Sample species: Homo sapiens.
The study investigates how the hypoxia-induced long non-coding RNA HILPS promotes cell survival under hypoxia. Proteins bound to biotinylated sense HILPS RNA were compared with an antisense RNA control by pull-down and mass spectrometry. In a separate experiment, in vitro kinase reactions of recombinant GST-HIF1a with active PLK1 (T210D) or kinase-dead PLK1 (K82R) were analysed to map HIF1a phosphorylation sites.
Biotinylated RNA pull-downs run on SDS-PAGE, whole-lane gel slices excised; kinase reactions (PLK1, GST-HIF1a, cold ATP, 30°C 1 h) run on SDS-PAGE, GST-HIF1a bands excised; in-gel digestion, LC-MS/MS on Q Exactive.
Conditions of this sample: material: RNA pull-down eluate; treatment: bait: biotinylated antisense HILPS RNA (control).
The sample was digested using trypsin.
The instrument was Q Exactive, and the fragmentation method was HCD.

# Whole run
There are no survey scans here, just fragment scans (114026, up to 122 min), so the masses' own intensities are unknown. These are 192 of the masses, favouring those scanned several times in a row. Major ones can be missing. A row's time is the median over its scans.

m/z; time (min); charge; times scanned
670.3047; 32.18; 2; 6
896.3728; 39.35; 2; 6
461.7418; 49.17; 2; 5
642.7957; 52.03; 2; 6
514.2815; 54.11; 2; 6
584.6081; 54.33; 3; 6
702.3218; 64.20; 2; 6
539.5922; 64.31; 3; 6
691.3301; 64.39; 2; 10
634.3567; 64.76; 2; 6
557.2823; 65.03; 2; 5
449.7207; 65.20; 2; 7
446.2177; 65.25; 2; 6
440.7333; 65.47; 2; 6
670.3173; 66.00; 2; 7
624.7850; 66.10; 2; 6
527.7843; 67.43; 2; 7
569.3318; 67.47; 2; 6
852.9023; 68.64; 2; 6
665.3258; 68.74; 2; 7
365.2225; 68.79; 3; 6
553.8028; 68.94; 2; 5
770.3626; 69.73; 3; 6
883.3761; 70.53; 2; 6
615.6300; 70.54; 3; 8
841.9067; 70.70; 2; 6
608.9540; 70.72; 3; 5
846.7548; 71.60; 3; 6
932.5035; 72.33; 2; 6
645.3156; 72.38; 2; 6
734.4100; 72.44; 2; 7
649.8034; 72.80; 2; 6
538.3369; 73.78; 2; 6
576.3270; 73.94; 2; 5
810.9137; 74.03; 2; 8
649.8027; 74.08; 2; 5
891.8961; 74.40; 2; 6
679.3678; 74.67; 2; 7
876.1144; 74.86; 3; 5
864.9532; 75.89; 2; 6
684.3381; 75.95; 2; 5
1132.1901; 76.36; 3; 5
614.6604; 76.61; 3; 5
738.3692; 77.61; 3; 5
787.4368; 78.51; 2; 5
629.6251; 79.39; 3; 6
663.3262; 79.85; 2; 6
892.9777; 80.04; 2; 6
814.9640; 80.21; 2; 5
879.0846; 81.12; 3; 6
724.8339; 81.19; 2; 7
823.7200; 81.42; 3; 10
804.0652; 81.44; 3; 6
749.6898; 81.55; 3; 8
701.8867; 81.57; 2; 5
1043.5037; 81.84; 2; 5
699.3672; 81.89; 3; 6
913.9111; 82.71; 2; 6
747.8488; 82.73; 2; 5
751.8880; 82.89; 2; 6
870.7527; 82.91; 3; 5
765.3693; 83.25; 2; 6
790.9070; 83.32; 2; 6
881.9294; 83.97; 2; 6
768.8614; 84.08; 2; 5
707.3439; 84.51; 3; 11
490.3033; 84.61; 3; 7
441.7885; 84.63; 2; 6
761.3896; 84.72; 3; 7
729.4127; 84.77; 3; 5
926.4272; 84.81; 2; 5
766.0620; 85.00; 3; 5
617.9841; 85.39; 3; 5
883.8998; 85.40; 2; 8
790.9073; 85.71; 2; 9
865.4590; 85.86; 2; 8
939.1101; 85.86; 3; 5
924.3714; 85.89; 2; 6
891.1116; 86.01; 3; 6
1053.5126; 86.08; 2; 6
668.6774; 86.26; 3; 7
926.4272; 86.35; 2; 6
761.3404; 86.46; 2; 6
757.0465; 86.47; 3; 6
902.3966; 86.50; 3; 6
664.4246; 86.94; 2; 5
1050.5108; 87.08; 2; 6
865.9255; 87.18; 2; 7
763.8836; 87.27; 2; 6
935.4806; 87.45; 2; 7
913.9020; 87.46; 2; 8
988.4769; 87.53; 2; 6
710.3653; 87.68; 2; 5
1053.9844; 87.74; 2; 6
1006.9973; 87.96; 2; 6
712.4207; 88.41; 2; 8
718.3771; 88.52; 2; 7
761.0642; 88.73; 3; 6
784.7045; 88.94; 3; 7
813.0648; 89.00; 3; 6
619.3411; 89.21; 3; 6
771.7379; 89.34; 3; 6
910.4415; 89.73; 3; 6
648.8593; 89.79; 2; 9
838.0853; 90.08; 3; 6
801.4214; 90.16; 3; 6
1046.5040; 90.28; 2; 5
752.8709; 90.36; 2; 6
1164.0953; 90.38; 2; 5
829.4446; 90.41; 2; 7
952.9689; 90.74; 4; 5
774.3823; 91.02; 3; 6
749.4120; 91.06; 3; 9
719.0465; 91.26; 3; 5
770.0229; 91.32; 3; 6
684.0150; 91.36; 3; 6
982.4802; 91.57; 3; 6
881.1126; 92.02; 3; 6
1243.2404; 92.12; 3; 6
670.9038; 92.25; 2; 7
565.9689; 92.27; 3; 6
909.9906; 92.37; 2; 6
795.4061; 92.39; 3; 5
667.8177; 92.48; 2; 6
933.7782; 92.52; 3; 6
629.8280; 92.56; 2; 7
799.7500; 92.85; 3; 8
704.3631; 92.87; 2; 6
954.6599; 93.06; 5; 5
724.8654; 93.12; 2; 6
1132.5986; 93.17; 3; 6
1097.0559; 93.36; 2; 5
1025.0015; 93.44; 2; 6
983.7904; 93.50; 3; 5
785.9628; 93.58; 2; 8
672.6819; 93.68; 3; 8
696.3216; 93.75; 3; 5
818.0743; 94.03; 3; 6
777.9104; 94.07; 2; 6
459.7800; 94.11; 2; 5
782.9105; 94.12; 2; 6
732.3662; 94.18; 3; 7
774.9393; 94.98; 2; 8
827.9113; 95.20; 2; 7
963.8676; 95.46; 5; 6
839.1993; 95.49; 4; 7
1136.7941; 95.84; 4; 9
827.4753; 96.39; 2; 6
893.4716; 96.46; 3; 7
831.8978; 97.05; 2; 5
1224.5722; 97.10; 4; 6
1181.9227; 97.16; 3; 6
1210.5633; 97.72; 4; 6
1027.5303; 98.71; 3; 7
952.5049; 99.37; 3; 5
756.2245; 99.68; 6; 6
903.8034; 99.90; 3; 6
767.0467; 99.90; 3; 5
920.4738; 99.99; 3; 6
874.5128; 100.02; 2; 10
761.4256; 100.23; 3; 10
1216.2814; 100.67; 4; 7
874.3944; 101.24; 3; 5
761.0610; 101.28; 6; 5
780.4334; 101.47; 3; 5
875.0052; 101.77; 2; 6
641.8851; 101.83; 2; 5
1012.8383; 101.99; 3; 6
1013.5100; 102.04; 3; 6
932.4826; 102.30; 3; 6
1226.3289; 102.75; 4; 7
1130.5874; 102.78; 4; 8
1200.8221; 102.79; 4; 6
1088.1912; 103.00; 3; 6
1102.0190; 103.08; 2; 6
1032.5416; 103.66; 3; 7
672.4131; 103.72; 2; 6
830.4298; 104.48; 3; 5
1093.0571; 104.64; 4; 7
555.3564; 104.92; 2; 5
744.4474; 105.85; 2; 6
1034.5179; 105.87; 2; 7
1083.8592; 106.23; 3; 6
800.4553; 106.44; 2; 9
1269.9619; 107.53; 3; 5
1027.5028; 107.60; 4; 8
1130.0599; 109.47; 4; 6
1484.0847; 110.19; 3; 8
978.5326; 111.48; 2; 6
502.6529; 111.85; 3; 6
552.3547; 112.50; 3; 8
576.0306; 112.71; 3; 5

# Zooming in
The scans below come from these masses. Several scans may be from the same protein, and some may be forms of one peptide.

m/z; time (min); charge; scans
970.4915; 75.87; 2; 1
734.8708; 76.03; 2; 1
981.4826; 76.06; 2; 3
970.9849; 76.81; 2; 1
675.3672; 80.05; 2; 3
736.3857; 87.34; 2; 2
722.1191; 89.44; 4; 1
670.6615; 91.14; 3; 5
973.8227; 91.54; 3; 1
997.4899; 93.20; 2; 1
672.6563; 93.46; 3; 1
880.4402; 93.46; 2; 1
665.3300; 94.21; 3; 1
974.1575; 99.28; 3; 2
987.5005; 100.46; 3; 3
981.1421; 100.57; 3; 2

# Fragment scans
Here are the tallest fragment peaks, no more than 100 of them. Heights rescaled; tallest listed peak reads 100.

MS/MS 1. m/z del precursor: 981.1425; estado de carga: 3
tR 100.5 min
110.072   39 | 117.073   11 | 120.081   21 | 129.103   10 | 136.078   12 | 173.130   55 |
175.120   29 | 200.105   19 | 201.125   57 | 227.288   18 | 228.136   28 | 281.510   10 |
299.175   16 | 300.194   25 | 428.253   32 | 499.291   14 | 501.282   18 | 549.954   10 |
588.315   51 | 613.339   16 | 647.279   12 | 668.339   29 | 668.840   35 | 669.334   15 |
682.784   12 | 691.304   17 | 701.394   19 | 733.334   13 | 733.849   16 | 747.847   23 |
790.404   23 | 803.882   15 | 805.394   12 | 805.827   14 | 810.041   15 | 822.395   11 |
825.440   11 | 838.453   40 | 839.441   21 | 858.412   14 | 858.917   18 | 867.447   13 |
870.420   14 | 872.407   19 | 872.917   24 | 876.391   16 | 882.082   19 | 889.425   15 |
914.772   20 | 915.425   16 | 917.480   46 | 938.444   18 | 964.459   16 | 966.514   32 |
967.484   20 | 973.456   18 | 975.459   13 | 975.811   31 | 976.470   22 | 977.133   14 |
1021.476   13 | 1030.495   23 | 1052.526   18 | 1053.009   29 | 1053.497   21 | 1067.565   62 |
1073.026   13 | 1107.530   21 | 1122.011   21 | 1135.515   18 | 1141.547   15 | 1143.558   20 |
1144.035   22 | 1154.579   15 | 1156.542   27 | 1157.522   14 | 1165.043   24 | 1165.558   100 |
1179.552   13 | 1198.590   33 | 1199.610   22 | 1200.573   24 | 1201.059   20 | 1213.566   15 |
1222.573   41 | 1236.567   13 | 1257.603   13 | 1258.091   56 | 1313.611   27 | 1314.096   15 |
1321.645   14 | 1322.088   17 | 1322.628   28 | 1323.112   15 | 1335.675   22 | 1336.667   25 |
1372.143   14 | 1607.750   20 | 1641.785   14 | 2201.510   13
Putative peptide: SLVQANPEVAMDSIIHMTQHISPTQR with a calcium ion in place of two protons (+37.947 Da) (unlocalised) [very likely, 90%]
Matched peaks: 1067.565 = y9+, 201.125 = b2+, 173.130 = a2+, 588.315 = y5+, 838.453 = y7+, 110.072 = immonium H, 668.840 = y11++ M+1, 1198.590 = y10+, 428.253 = b4+, 966.514 = y8+, 668.339 = y11++, 175.120 = y1+, 1156.542 = y20-NH3++, 1336.667 = y11+ M+1, 300.194 = b3+, 1165.043 = y20++, 1335.675 = y11+, 839.441 = b8+, 1107.530 = y19-H2O++, 701.394 = y6+, 872.407 = b16++, 501.282 = y4+, 613.339 = b6+, 299.175 = int(VQA), 1213.566 = y21-NH3++, 1321.645 = y23++, 499.291 = b5+, 975.459 = p-NH3+++, 1257.603 = y22++, 822.395 = b8-NH3+

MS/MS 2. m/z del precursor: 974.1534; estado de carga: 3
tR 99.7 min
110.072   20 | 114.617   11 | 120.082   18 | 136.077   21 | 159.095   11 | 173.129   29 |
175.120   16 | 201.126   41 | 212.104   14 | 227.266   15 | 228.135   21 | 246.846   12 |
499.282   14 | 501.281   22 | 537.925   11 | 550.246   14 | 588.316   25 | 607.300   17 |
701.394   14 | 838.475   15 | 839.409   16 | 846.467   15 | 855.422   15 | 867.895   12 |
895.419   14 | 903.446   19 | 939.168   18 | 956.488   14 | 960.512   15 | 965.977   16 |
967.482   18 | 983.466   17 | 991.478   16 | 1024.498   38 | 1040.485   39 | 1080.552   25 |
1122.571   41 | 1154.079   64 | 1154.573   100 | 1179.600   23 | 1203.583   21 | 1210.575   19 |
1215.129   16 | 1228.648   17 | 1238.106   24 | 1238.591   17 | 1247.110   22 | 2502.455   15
Putative peptide: SLVQAN[+0.9840]PEVAM[+15.9949]DSIIHMTQHISPTQR [toss-up, 50%] / SLVQANPEVAMDSIIHM[+15.9949]TQ[+0.9840]HISPTQR [long shot, 20%] / SLVQANPEVAM[+15.9949]DSIIHMTQ[+0.9840]HISPTQR [long shot, 5%]
The site of the modification is ambiguous.
Matched peaks for the leading candidate: 1154.573 = y20++ M+1, 1154.079 = y20++, 201.126 = b2+, 173.129 = a2+, 588.316 = y5+, 1238.106 = y22-H2O++, 501.281 = y4+, 1247.110 = y22++, 110.072 = immonium H, 1210.575 = b22++, 1238.591 = y22-NH3++, 175.120 = y1+, 991.478 = y17++, 701.394 = y6+, 499.282 = b5+

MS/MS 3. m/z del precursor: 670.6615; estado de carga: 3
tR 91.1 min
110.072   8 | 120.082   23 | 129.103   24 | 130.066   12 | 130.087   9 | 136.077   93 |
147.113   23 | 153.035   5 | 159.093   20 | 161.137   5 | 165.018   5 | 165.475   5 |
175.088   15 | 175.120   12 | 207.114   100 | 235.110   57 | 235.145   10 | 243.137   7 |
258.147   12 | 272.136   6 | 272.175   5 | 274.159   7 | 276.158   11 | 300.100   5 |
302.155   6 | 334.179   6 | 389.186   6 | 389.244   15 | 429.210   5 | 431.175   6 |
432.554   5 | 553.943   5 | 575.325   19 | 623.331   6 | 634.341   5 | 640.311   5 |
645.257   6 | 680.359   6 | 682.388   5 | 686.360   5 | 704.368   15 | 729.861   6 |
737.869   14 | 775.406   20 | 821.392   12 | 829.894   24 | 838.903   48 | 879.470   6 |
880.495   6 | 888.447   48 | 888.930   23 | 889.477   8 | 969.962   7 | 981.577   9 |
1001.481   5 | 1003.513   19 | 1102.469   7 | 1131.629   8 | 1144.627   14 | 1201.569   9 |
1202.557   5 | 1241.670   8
Putative peptide: AYVW[+15.9949]DNNKDLAEWLEK [very likely, 90%]
Matched peaks: 207.114 = a2+, 136.077 = immonium Y, 235.110 = b2+, 888.447 = y14++, 838.903 = y13++, 829.894 = y13-H2O++, 129.103 = y1-H2O+, 147.113 = y1+, 159.093 = immonium W, 775.406 = y6+, 575.325 = y4+, 1003.513 = y8+, 389.244 = y3+, 704.368 = y5+, 737.869 = y12++, 130.066 = y2-NH3++, 258.147 = y2-H2O+, 276.158 = y2+, 130.087 = y1-NH3+, 1131.629 = y9+, 243.137 = int(LE), 274.159 = int(VW[+15.9949]-CO), 969.962 = y15++, 680.359 = y11++, 334.179 = b3+, 302.155 = int(VW[+15.9949]), 623.331 = y10++, 686.360 = y5-H2O+

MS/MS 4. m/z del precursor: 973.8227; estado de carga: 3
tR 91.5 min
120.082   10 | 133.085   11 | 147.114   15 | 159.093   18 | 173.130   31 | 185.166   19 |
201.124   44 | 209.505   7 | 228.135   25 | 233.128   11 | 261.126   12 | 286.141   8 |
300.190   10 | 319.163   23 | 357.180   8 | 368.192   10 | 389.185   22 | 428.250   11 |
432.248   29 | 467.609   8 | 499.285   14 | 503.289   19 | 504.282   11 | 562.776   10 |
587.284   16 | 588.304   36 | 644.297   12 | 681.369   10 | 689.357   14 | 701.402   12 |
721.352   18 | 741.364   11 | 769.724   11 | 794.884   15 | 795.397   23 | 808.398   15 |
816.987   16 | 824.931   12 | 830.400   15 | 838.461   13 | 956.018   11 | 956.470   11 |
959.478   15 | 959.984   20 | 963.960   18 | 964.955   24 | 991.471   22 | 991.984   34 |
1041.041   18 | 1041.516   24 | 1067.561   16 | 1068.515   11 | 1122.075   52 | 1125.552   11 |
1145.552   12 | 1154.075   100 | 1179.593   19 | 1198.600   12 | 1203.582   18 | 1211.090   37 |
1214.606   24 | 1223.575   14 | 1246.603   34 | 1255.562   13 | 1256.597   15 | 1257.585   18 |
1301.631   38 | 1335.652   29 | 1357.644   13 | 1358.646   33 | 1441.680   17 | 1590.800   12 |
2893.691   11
Compared with scan 1, this peptide measures about 21.96 Da lighter. Recurring here: that scan's b4+, b5+, y5+, y6+, y7+, y9+, y10+ and y11+. Moved by the same mass, divided by the ion's charge: scan 1's y20++ to 1154.075, y22++ to 1246.603.
Putative peptide: SLVQANPEVAM[+15.9949]DSIIHMTQHISPTQR [near certain, 99%]
Matched peaks: 1154.075 = y20++, 201.124 = b2+, 1301.631 = y23-H2O++, 1211.090 = y21++, 588.304 = y5+, 1246.603 = y22++, 1358.646 = b13+, 173.130 = a2+, 1335.652 = y11+, 1214.606 = y22-CH4SO++, 1041.516 = b19++, 991.471 = y17++, 959.984 = y17-CH4SO++ M+1, 1067.561 = y9+, 959.478 = y17-CH4SO++, 499.285 = b5+, 838.461 = y7+, 701.402 = y6+, 1198.600 = y10+, 824.931 = y14++, 1145.552 = y20-NH3++, 428.250 = b4+, 300.190 = b3+, 286.141 = y5-NH3++

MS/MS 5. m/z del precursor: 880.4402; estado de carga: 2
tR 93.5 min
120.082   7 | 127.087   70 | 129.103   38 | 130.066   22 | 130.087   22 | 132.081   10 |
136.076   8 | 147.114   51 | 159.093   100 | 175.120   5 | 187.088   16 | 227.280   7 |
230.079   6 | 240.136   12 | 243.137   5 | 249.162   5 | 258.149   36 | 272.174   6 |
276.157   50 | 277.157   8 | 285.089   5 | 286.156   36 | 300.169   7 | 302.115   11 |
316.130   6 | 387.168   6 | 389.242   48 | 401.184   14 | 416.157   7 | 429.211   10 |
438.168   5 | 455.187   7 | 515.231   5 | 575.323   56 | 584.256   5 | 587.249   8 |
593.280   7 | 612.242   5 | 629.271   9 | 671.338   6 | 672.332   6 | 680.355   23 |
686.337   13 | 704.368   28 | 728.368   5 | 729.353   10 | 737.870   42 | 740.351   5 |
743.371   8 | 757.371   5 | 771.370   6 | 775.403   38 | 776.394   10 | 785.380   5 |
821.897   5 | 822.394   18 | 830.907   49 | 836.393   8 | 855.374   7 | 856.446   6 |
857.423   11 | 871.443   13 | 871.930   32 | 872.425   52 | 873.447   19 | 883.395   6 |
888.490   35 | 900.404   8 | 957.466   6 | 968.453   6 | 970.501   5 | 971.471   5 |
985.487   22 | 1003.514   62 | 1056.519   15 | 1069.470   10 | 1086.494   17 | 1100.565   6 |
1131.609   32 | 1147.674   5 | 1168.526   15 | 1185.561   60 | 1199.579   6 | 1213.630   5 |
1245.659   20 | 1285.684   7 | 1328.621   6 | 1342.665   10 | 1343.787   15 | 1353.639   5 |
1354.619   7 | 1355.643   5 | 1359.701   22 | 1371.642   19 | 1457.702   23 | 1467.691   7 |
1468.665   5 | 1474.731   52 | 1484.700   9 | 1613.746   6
Relative to scan 3, the neutral mass is about 250.10 Da lighter. Shared peaks include scan 3's y3+, y4+, y5+, y6+, y8+, y9+, y11++ and y12++.
Putative peptide: VWDNNKDLAEWLEK [near certain, 99%]
Matched peaks: 159.093 = immonium W, 1003.514 = y8+, 1185.561 = b10+, 575.323 = y4+, 1474.731 = y12+, 872.425 = p-NH3++ M+1, 147.114 = y1+, 276.157 = y2+, 830.907 = y13++, 389.242 = y3+, 737.870 = y12++, 129.103 = y1-H2O+, 775.403 = y6+, 286.156 = b2+, 258.149 = y2-H2O+, 888.490 = y7+, 871.930 = p-NH3++, 1131.609 = y9+, 704.368 = y5+, 1457.702 = y12-NH3+, 680.355 = y11++, 130.087 = y1-NH3+, 1359.701 = y11+, 985.487 = b8+, 1245.659 = y10+, 1371.642 = b11+, 822.394 = y13-NH3++, 1056.519 = b9+, 1168.526 = b10-NH3+, 401.184 = b3+, 871.443 = p-H2O++, 302.115 = int(WD), 729.353 = y12-NH3++, 1342.665 = y11-NH3+, 629.271 = b5+, 593.280 = b10++, 855.374 = b7-NH3+, 1467.691 = b12-NH3+, 1354.619 = b11-NH3+, 416.157 = int(WDN), 968.453 = b8-NH3+, 316.130 = int(EW), 387.168 = int(AEW), 230.079 = int(DN), 612.242 = b5-NH3+, 243.137 = int(LE), 757.371 = b6+, 740.351 = b6-NH3+, 1353.639 = b11-H2O+, 515.231 = b4+, 821.897 = y13-H2O++

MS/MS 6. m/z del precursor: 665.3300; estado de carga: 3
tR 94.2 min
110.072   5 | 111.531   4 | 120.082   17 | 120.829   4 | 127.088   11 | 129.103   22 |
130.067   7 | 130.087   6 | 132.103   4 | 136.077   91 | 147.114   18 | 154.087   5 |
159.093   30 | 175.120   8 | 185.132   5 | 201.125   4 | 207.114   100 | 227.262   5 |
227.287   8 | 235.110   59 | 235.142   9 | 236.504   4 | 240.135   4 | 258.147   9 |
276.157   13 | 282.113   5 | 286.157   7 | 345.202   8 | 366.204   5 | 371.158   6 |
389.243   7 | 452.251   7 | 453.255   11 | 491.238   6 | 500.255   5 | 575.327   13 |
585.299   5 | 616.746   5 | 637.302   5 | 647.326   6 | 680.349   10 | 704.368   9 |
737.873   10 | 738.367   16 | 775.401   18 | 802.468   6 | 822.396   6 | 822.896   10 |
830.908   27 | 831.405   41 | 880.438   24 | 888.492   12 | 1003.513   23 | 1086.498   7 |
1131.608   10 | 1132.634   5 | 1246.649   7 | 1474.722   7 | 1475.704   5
Relative to scan 3, the neutral mass is about 15.99 Da lighter. Recurring here: scan 3's y3+, y4+, y5+, y6+, y8+, y9+, y11++ and y12++. Shifted by that mass, divided by the ion's charge: that scan's y13++ to 830.908, y14++ to 880.438.
Putative peptide: AYVWDNNKDLAEWLEK [near certain, 99%]
Matched peaks: 207.114 = a2+, 136.077 = immonium Y, 235.110 = b2+, 831.405 = y13++ M+1, 159.093 = immonium W, 830.908 = y13++, 880.438 = y14++, 1003.513 = y8+, 129.103 = y1-H2O+, 775.401 = y6+, 147.114 = y1+, 738.367 = y12++ M+1, 276.157 = y2+, 575.327 = y4+, 888.492 = y7+, 1131.608 = y9+, 737.873 = y12++, 822.896 = y13-NH3++ M+1, 680.349 = y11++, 258.147 = y2-H2O+, 704.368 = y5+, 130.067 = y2-NH3++, 1474.722 = y12+, 286.157 = int(VW), 389.243 = y3+, 130.087 = y1-NH3+, 822.396 = y13-NH3++, 500.255 = int(LAEW), 637.302 = b11-NH3++, 185.132 = int(LA)

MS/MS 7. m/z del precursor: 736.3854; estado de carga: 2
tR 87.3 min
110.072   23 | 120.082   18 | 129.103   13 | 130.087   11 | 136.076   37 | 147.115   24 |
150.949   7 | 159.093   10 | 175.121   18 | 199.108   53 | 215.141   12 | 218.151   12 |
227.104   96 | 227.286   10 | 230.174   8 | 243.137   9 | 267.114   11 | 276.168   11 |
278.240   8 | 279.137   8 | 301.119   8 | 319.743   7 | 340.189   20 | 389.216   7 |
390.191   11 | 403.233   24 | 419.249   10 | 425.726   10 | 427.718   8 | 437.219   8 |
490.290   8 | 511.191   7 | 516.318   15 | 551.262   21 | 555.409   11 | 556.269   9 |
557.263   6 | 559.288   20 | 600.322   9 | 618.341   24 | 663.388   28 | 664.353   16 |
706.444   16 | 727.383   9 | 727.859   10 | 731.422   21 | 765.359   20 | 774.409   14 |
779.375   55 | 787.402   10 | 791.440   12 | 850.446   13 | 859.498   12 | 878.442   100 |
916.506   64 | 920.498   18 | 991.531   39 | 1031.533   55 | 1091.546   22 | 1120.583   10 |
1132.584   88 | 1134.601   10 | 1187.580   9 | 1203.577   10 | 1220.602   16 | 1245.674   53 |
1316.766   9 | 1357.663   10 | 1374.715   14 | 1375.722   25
Putative peptide: PELTDGQIQAMLR [near certain, 99%]
Matched peaks: 227.104 = b2+, 1132.584 = y10+, 916.506 = y8+, 1031.533 = y9+, 199.108 = a2+, 1245.674 = y11+, 618.341 = y5+, 731.422 = y6+, 340.189 = b3+, 175.121 = y1+, 1374.715 = y12+, 859.498 = y7+, 419.249 = y3+, 727.859 = p-NH3++, 1357.663 = y12-NH3+, 727.383 = p-H2O++, 556.269 = b5+, 490.290 = y4+, 301.119 = int(DGQ)

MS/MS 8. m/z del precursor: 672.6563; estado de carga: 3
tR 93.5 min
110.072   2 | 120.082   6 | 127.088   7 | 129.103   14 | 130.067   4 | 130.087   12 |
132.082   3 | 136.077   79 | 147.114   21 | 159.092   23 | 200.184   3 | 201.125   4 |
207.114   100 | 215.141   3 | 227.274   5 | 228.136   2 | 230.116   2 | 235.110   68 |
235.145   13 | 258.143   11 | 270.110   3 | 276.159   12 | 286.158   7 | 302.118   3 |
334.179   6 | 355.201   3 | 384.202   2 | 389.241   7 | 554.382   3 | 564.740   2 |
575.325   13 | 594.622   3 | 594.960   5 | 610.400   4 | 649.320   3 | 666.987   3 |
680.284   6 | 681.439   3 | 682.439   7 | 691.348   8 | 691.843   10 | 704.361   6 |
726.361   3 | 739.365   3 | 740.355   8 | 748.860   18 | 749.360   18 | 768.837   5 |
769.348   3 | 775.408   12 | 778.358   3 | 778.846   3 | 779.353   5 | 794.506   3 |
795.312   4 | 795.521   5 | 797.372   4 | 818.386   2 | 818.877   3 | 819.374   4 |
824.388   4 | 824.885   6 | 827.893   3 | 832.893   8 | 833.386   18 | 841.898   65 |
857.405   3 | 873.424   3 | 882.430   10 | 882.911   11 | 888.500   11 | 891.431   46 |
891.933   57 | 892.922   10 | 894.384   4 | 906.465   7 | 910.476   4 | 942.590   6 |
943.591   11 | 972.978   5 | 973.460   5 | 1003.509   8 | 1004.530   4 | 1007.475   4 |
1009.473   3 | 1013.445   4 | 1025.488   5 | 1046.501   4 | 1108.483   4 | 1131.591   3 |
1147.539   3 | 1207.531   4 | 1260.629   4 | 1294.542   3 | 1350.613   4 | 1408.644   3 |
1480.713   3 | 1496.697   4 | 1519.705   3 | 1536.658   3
Compared with scan 6, this peptide measures about 21.98 Da heavier. Recurring here: scan 6's y2+, y3+, y4+, y5+, y6+, y7+, y8+ and y9+. Shifted by that mass, divided by the ion's charge: scan 6's y12+ to 1496.697, y12++ to 748.860, y13++ to 841.898, y14++ to 891.431.
Putative peptide: AYVWDNNKDLAEWLEK plus a sodium ion in place of a proton (+21.982 Da), site not determined [very likely, 90%]
Matched peaks: 207.114 = a2+, 136.077 = immonium Y, 235.110 = b2+, 841.898 = y13++, 891.933 = y14++ M+1, 891.431 = y14++, 159.092 = immonium W, 147.114 = y1+, 833.386 = y13-NH3++, 749.360 = y12++ M+1, 748.860 = y12++, 129.103 = y1-H2O+, 575.325 = y4+, 276.159 = y2+, 130.087 = y1-NH3+, 775.408 = y6+, 888.500 = y7+, 258.143 = y2-H2O+, 882.911 = y14-NH3++, 882.430 = y14-H2O++, 832.893 = y13-H2O++, 1003.509 = y8+, 740.355 = y12-NH3++, 389.241 = y3+, 286.158 = int(VW), 704.361 = y5+, 334.179 = b3+, 972.978 = y15++, 594.960 = y14+++ M+1, 130.067 = y2-NH3++, 1013.445 = b8+, 1496.697 = y12+, 594.622 = y14+++, 1131.591 = y9+, 666.987 = p-NH3+++, 564.740 = b9++

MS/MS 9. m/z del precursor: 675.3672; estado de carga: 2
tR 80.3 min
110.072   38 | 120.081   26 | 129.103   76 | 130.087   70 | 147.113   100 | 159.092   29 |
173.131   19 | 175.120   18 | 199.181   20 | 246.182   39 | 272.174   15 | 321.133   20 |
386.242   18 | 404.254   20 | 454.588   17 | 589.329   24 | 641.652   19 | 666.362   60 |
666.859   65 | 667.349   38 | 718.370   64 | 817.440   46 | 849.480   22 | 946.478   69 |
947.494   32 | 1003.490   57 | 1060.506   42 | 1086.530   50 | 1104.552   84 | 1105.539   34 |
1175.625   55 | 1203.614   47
Putative peptide: RWFVEVEGTVK [near certain, 99%]
Matched peaks: 147.113 = y1+, 1104.552 = b9+, 129.103 = y1-H2O+, 130.087 = y1-NH3+, 946.478 = b7+, 666.859 = p-NH3++, 718.370 = b5+, 666.362 = p-H2O++, 1003.490 = b8+, 1175.625 = y10-H2O+, 1086.530 = b9-H2O+, 1203.614 = b10+, 817.440 = b6+, 246.182 = y2+, 159.092 = immonium W, 120.081 = immonium F, 589.329 = b4+, 404.254 = y4+, 386.242 = y4-H2O+

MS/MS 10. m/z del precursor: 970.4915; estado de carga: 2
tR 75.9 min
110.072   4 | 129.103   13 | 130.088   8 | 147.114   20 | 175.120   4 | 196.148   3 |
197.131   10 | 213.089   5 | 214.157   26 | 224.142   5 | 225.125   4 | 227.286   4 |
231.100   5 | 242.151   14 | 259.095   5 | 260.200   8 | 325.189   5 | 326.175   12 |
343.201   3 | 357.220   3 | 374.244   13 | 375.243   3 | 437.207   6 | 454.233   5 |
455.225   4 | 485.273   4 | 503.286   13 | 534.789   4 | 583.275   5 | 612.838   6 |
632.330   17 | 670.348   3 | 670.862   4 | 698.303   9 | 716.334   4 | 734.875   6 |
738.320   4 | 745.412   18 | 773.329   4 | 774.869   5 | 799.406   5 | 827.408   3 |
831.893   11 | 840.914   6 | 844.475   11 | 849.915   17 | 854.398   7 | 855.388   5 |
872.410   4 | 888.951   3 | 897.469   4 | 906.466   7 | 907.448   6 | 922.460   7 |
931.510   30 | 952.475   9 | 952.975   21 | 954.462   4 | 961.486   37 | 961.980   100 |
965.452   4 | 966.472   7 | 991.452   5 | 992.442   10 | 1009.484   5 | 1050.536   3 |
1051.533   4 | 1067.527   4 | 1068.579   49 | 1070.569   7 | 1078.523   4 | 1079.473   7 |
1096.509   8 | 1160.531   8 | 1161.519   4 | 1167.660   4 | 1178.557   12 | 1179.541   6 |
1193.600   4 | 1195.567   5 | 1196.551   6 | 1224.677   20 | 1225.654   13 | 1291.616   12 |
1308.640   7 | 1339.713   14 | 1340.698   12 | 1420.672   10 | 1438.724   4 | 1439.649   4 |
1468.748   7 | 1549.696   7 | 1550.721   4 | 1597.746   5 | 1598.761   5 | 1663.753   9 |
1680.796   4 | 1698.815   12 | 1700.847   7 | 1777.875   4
Putative peptide: QLTEEDGVHSVIEENIK [near certain, 99%]
Matched peaks: 961.980 = p-NH3++, 1068.579 = y9+, 961.486 = p-H2O++, 931.510 = y8+, 214.157 = a2+, 1224.677 = y11+, 147.114 = y1+, 745.412 = y6+, 849.915 = y15++, 632.330 = y5+, 242.151 = b2+, 1339.713 = y12+, 503.286 = y4+, 129.103 = y1-H2O+, 374.244 = y3+, 1178.557 = b11-NH3+, 326.175 = b3-NH3+, 1698.815 = y15+, 1291.616 = b12-NH3+, 831.893 = b15-H2O++, 844.475 = y7+, 1420.672 = b13-NH3+, 992.442 = b9-NH3+, 698.303 = b6-H2O+, 1663.753 = b15-NH3+, 130.088 = y1-NH3+, 1096.509 = b10+, 260.200 = y2+, 1079.473 = b10-NH3+, 854.398 = b8-H2O+, 1468.748 = y13+, 1308.640 = b12+, 906.466 = y16++, 1549.696 = b14-NH3+, 840.914 = y15-H2O++, 612.838 = y11++, 734.875 = y13++, 231.100 = int(TE), 855.388 = b8-NH3+, 1598.761 = y14+ M+1, 774.869 = b14-H2O++, 224.142 = b2-H2O+, 325.189 = b3-H2O+, 213.089 = int(TE-H2O), 583.275 = b5-H2O+, 799.406 = y14++, 454.233 = b4-H2O+, 1597.746 = y14+, 1195.567 = b11+, 259.095 = int(EE), 1009.484 = b9+, 991.452 = b9-H2O+, 872.410 = b8+, 1051.533 = y9-NH3+, 1167.660 = y10+, 110.072 = immonium H, 534.789 = y9++, 485.273 = y4-H2O+, 1680.796 = b15+, 897.469 = y16-H2O++, 225.125 = b2-NH3+, 773.329 = b7+, 455.225 = b4-NH3+, 357.220 = y3-NH3+, 343.201 = b3+, 670.348 = y12++

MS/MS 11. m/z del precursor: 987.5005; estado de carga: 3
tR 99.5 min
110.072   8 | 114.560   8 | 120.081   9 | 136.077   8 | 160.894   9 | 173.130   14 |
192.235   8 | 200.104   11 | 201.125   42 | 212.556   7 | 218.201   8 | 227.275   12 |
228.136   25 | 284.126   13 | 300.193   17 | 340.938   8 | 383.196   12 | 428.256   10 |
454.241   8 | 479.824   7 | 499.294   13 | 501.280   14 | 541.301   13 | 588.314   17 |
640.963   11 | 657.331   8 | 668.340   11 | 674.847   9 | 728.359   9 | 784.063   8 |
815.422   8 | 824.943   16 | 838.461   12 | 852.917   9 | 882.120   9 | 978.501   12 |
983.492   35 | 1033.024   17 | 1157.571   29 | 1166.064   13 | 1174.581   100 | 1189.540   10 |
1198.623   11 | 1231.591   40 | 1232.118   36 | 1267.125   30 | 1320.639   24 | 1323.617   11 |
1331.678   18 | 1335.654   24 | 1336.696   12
Relative to scan 1, this peptide measures about 19.07 Da heavier. The peaks in common include scan 1's b3+, b4+, b5+, y4+, y5+, y7+, y11+ and y11++. Shifted by that mass, divided by the ion's charge: that scan's y20++ to 1174.581, y22++ to 1267.125.
Putative peptide: SLVQANPE[+57.0215]VAMDSIIHMTQHISPTQR [likely, 75%]
Matched peaks: 1174.581 = y20++, 201.125 = b2+, 1231.591 = y21++, 983.492 = y17++, 1267.125 = y22++, 228.136 = int(VQ), 1335.654 = y11+, 1320.639 = b24-H2O++, 1033.024 = y18++, 300.193 = b3+, 588.314 = y5+, 824.943 = y14++, 501.280 = y4+, 173.130 = a2+, 284.126 = int(PE[+57.0215]), 1166.064 = y20-NH3++, 499.294 = b5+, 978.501 = b9-NH3+, 383.196 = int(PE[+57.0215]V), 838.461 = y7+, 668.340 = y11++, 1198.623 = y10+, 200.104 = int(QA), 428.256 = b4+, 110.072 = immonium H

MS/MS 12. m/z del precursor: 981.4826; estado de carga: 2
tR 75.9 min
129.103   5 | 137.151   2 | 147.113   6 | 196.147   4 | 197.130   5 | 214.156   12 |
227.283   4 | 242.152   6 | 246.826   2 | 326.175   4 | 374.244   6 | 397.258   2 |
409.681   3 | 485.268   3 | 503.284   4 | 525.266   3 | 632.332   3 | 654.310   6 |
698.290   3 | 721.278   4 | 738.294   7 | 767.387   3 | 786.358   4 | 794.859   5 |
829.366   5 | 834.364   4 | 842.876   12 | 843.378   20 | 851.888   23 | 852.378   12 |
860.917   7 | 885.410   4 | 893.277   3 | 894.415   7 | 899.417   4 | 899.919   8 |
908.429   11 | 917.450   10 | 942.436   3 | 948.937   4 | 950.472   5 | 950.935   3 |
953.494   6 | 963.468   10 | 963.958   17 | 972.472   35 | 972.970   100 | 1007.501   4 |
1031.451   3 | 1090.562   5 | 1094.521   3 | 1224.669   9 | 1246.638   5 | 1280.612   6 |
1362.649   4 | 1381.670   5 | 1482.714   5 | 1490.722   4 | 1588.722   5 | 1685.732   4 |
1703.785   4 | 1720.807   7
Compared with scan 10, this peptide measures about 21.98 Da heavier. Shared peaks include scan 10's b2+, y1+, y3+ and y4+. Shifted by that mass: scan 10's y5+ to 654.310, y6+ to 767.387, y8+ to 953.494, y9+ to 1090.562, y11+ to 1246.638.
Putative peptide: QLTEEDGVHSVIEENIK, carrying a sodium ion in place of a proton (+21.982 Da) at an undetermined site [very likely, 90%]
Matched peaks: 972.970 = p-NH3++, 972.472 = p-H2O++, 851.888 = b15++, 843.378 = b15-NH3++, 842.876 = b15-H2O++, 214.156 = a2+, 908.429 = b16++, 917.450 = y16++, 899.919 = b16-NH3++, 1720.807 = y15+, 860.917 = y15++, 953.494 = y8+, 374.244 = y3+, 147.113 = y1+, 242.152 = b2+, 654.310 = y5+, 794.859 = b14++, 1090.562 = y9+, 1588.722 = b14+, 129.103 = y1-H2O+, 1246.638 = y11+, 1703.785 = y15-NH3+, 1490.722 = y13+, 503.284 = y4+, 899.417 = b16-H2O++, 786.358 = b14-NH3++, 1685.732 = b15-NH3+, 326.175 = b3-NH3+, 698.290 = b6-H2O+, 767.387 = y6+, 485.268 = y4-H2O+

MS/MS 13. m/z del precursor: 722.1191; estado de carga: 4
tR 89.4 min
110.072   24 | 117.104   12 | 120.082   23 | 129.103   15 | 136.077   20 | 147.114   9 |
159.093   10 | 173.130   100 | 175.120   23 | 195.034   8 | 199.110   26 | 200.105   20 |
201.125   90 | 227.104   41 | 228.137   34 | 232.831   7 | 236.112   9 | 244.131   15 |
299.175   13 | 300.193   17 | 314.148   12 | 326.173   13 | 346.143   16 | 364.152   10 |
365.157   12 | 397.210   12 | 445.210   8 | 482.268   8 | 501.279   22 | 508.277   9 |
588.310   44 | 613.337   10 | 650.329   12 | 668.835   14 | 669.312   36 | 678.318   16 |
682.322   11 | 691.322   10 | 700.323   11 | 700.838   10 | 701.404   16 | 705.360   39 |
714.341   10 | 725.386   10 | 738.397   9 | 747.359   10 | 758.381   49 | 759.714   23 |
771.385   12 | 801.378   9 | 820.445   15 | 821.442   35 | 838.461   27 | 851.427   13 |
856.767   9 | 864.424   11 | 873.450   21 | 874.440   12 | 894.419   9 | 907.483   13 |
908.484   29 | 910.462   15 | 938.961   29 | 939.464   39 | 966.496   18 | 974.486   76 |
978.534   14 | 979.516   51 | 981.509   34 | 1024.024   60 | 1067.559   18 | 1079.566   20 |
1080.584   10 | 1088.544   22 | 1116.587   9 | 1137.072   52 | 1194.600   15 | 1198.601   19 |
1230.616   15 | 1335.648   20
Against scan 4, the neutral mass is about 34.00 Da lighter. Shared peaks include scan 4's b2+, b3+, y5+, y6+, y7+, y9+, y10+ and y11+. Shifted by that mass, divided by the ion's charge: that scan's y17++ to 974.486, y20++ to 1137.072.
Putative peptide: SLVQANPEVAMD[-18.0106]SIIHMTQHISPTQR [likely, 70%] / SLVQANPEVAMDS[-18.0106]IIHMTQHISPTQR [long shot, 20%]
The site of the modification is ambiguous.
Matched peaks for the leading candidate: 173.130 = a2+, 201.125 = b2+, 974.486 = y17++, 1024.024 = y18++, 1137.072 = y20++, 758.381 = y20+++, 588.310 = y5+, 227.104 = int(PE), 939.464 = y16++ M+1, 821.442 = y7-NH3+, 228.137 = int(VQ), 938.961 = y16++, 838.461 = y7+, 199.110 = int(PT), 110.072 = immonium H, 175.120 = y1+, 501.279 = y4+, 1088.544 = y19++, 873.450 = y15++, 1335.648 = y11+, 200.105 = int(QA), 1198.601 = y10+, 966.496 = y8+, 1067.559 = y9+, 300.193 = b3+, 701.404 = y6+, 820.445 = y7-H2O+, 299.175 = int(VQA), 326.173 = int(PEV), 314.148 = int(QAN), 397.210 = int(PEVA), 864.424 = y15-H2O++, 613.337 = b6+, 482.268 = b5-NH3+

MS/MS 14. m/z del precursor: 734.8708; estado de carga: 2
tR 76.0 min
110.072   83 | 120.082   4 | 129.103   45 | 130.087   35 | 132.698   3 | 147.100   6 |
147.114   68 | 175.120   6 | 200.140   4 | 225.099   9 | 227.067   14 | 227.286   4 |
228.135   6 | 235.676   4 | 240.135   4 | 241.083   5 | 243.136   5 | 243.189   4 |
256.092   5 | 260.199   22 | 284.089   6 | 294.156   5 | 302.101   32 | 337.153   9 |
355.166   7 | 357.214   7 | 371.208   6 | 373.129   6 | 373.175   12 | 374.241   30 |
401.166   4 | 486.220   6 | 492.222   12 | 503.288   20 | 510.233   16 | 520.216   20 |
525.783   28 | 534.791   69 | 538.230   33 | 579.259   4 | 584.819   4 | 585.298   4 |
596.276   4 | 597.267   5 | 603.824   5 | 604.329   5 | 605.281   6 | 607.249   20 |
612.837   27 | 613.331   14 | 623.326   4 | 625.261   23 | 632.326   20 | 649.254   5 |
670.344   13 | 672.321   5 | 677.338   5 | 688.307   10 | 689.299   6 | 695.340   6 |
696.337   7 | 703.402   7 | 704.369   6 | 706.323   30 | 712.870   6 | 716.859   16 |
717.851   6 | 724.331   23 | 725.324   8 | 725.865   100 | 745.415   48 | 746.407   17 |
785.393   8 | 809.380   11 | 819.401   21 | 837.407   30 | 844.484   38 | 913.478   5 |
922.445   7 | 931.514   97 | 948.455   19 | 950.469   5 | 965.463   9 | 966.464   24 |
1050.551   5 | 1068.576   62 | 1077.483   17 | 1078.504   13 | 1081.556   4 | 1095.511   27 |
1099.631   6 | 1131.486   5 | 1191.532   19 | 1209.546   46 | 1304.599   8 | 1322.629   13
Relative to scan 10, the neutral mass is about 471.24 Da lighter. The peaks in common include that scan's y5+, y6+, y7+, y8+, y9+, y9++, y11++ and y12++. Moved by the same mass: that scan's b8+ to 401.166 (b4+ here), b9+ to 538.230 (b5+ here), b10+ to 625.261 (b6+ here), b11+ to 724.331 (b7+ here), b12+ to 837.407 (b8+ here).
Putative peptide: EDGVHSVIEENIK [near certain, 99%]
Matched peaks: 725.865 = p-H2O++, 931.514 = y8+, 110.072 = immonium H, 534.791 = y9++, 147.114 = y1+, 1068.576 = y9+, 745.415 = y6+, 1209.546 = b11+, 129.103 = y1-H2O+, 844.484 = y7+, 130.087 = y1-NH3+, 538.230 = b5+, 302.101 = b3+, 706.323 = b7-H2O+, 374.241 = y3+, 837.407 = b8+, 525.783 = y9-H2O++, 1095.511 = b10+, 612.837 = y11++, 966.464 = b9+, 724.331 = b7+, 625.261 = b6+, 260.199 = y2+, 819.401 = b8-H2O+, 607.249 = b6-H2O+, 520.216 = b5-H2O+, 503.288 = y4+, 632.326 = y5+, 1191.532 = b11-H2O+, 948.455 = b9-H2O+, 1077.483 = b10-H2O+, 510.233 = a5+, 227.067 = b2-H2O+, 670.344 = y12++, 1322.629 = b12+, 373.175 = a4+, 225.099 = int(HS), 357.214 = y3-NH3+, 696.337 = a7+, 284.089 = b3-H2O+, 486.220 = int(IEEN), 605.281 = b11++, 228.135 = int(NI), 604.329 = y11-NH3++, 243.136 = int(IE), 294.156 = int(GVH), 597.267 = a6+, 603.824 = y11-H2O++, 596.276 = b11-H2O++, 401.166 = b4+, 200.140 = int(NI-CO)

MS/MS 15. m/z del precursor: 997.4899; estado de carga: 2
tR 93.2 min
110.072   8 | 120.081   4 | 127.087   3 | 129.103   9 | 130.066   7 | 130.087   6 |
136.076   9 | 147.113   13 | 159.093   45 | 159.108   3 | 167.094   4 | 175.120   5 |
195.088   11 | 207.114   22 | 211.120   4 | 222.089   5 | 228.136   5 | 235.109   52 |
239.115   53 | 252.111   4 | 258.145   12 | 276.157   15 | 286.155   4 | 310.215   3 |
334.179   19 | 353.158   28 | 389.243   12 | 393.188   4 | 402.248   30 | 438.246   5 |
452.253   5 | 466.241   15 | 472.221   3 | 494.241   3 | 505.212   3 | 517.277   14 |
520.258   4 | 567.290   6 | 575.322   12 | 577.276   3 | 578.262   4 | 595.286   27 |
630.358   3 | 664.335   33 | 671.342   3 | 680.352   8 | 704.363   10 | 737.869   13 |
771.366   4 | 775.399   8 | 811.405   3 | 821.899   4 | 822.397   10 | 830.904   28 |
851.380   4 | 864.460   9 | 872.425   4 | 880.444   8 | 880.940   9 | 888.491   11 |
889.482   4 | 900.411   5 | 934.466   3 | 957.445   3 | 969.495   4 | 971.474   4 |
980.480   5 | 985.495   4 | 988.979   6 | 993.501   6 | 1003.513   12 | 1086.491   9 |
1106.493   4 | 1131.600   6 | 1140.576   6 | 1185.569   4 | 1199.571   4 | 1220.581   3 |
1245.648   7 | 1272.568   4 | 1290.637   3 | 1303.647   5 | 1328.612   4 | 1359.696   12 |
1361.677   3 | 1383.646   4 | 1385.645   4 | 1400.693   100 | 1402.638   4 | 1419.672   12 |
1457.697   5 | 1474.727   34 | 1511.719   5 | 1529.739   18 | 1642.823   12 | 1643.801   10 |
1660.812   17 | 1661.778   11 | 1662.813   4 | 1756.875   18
The same neutral mass as scan 6, in a different charge state. Recurring here: that scan's y7+, y8+, y9+, y11++, y12+, y12++, y13++ and y14++.
Putative peptide: AYVWDNNKDLAEWLEK [near certain, 99%]
Matched peaks: 235.109 = b2+, 159.093 = immonium W, 1474.727 = y12+, 830.904 = y13++, 207.114 = a2+, 334.179 = b3+, 1660.812 = y13+, 276.157 = y2+, 737.869 = y12++, 147.113 = y1+, 575.322 = y4+, 258.145 = y2-H2O+, 1642.823 = y13-H2O+, 1003.513 = y8+, 389.243 = y3+, 1419.672 = b12+, 1359.696 = y11+, 888.491 = y7+, 1643.801 = y13-NH3+, 822.397 = y13-NH3++, 704.363 = y5+, 136.076 = immonium Y, 880.940 = y14++ M+1, 129.103 = y1-H2O+, 775.399 = y6+, 880.444 = y14++, 680.352 = y11++, 1245.648 = y10+, 130.087 = y1-NH3+, 988.979 = p-NH3++, 1131.600 = y9+, 1457.697 = y12-NH3+, 520.258 = b4+, 1402.638 = b12-NH3+, 821.899 = y13-H2O++, 286.155 = int(VW), 985.495 = y8-H2O+, 1106.493 = b9+, 472.221 = int(DNNK), 1290.637 = b11+, 671.342 = y11-H2O++

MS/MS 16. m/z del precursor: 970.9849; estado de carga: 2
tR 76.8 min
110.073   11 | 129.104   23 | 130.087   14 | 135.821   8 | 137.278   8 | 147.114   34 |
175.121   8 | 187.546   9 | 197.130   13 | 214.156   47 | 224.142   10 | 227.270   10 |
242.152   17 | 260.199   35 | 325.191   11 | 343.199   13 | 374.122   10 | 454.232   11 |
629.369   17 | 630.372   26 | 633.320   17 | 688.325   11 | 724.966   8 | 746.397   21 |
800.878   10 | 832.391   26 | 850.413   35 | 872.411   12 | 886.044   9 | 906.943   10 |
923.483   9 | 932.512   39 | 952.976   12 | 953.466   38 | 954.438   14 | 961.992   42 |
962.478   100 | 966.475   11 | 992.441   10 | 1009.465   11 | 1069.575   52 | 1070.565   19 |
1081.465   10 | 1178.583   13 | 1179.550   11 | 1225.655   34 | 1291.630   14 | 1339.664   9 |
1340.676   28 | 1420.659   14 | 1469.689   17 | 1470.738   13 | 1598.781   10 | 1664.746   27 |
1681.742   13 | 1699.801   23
Compared with scan 10, this peptide measures about 0.99 Da heavier. Recurring here: that scan's b2+, b3+, b8+, b9+, y1+ and y2+. Moved by the same mass: scan 10's y5+ to 633.320, y6+ to 746.397, y8+ to 932.512, y9+ to 1069.575, y11+ to 1225.655.
Putative peptide: QLTEEDGVHSVIEEN[+0.9840]IK [near certain, 98%]
Matched peaks: 962.478 = p-NH3++, 1069.575 = y9+, 214.156 = a2+, 961.992 = p-H2O++, 932.512 = y8+, 260.199 = y2+, 850.413 = y15++, 1225.655 = y11+, 147.114 = y1+, 1340.676 = y12+, 1664.746 = b15-NH3+, 832.391 = b15-H2O++, 1699.801 = y15+, 129.104 = y1-H2O+, 746.397 = y6+, 242.152 = b2+, 633.320 = y5+, 1469.689 = y13+, 130.087 = y1-NH3+, 1291.630 = b12-NH3+, 1420.659 = b13-NH3+, 343.199 = b3+, 1681.742 = b15+, 872.411 = b8+, 325.191 = b3-H2O+, 110.073 = immonium H, 454.232 = b4-H2O+, 1009.465 = b9+, 906.943 = y16++, 374.122 = int(EED), 1598.781 = y14+, 224.142 = b2-H2O+, 992.441 = b9-NH3+

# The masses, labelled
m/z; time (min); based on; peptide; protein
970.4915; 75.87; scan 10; QLTEEDGVHSVIEENIK; ACACA
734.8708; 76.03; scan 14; EDGVHSVIEENIK; ACACA
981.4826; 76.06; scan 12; QLTEEDGVHSVIEENIK + a sodium ion in place of a proton (+21.982 Da) (site open); ACACA
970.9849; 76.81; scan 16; QLTEEDGVHSVIEEN[+0.9840]IK; ACACA
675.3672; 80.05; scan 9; RWFVEVEGTVK; ACACA
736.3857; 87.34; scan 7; PELTDGQIQAMLR; ACACA
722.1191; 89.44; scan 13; SLVQANPEVAMD[-18.0106]SIIHMTQHISPTQR (site uncertain); ACACA
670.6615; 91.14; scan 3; AYVW[+15.9949]DNNKDLAEWLEK; ACACA
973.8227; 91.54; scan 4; SLVQANPEVAM[+15.9949]DSIIHMTQHISPTQR; ACACA
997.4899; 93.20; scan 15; AYVWDNNKDLAEWLEK; ACACA
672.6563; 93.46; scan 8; AYVWDNNKDLAEWLEK, carrying a sodium ion in place of a proton (+21.982 Da) at an undetermined site; ACACA
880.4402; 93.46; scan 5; VWDNNKDLAEWLEK; ACACA
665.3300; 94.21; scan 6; AYVWDNNKDLAEWLEK; ACACA
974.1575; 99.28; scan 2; SLVQAN[+0.9840]PEVAM[+15.9949]DSIIHMTQHISPTQR (only a guess); ACACA, if the peptide is right
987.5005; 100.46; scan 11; SLVQANPE[+57.0215]VAMDSIIHMTQHISPTQR (uncertain); ACACA, if the peptide is right
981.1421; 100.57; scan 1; SLVQANPEVAMDSIIHMTQHISPTQR plus a calcium ion in place of two protons (+37.947 Da), site not determined; ACACA

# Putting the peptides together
- Scans 1, 3, 4, 5, 6, 7, 8, 9, 10, 12, 13, 14, 15 and 16: 7 peptides of Acetyl-CoA carboxylase 1 (ACACA, Q13085). These scans cover residues 2237-2293 and 2306-2331 of its 2346 residues. Scans 2 and 11 may belong here too.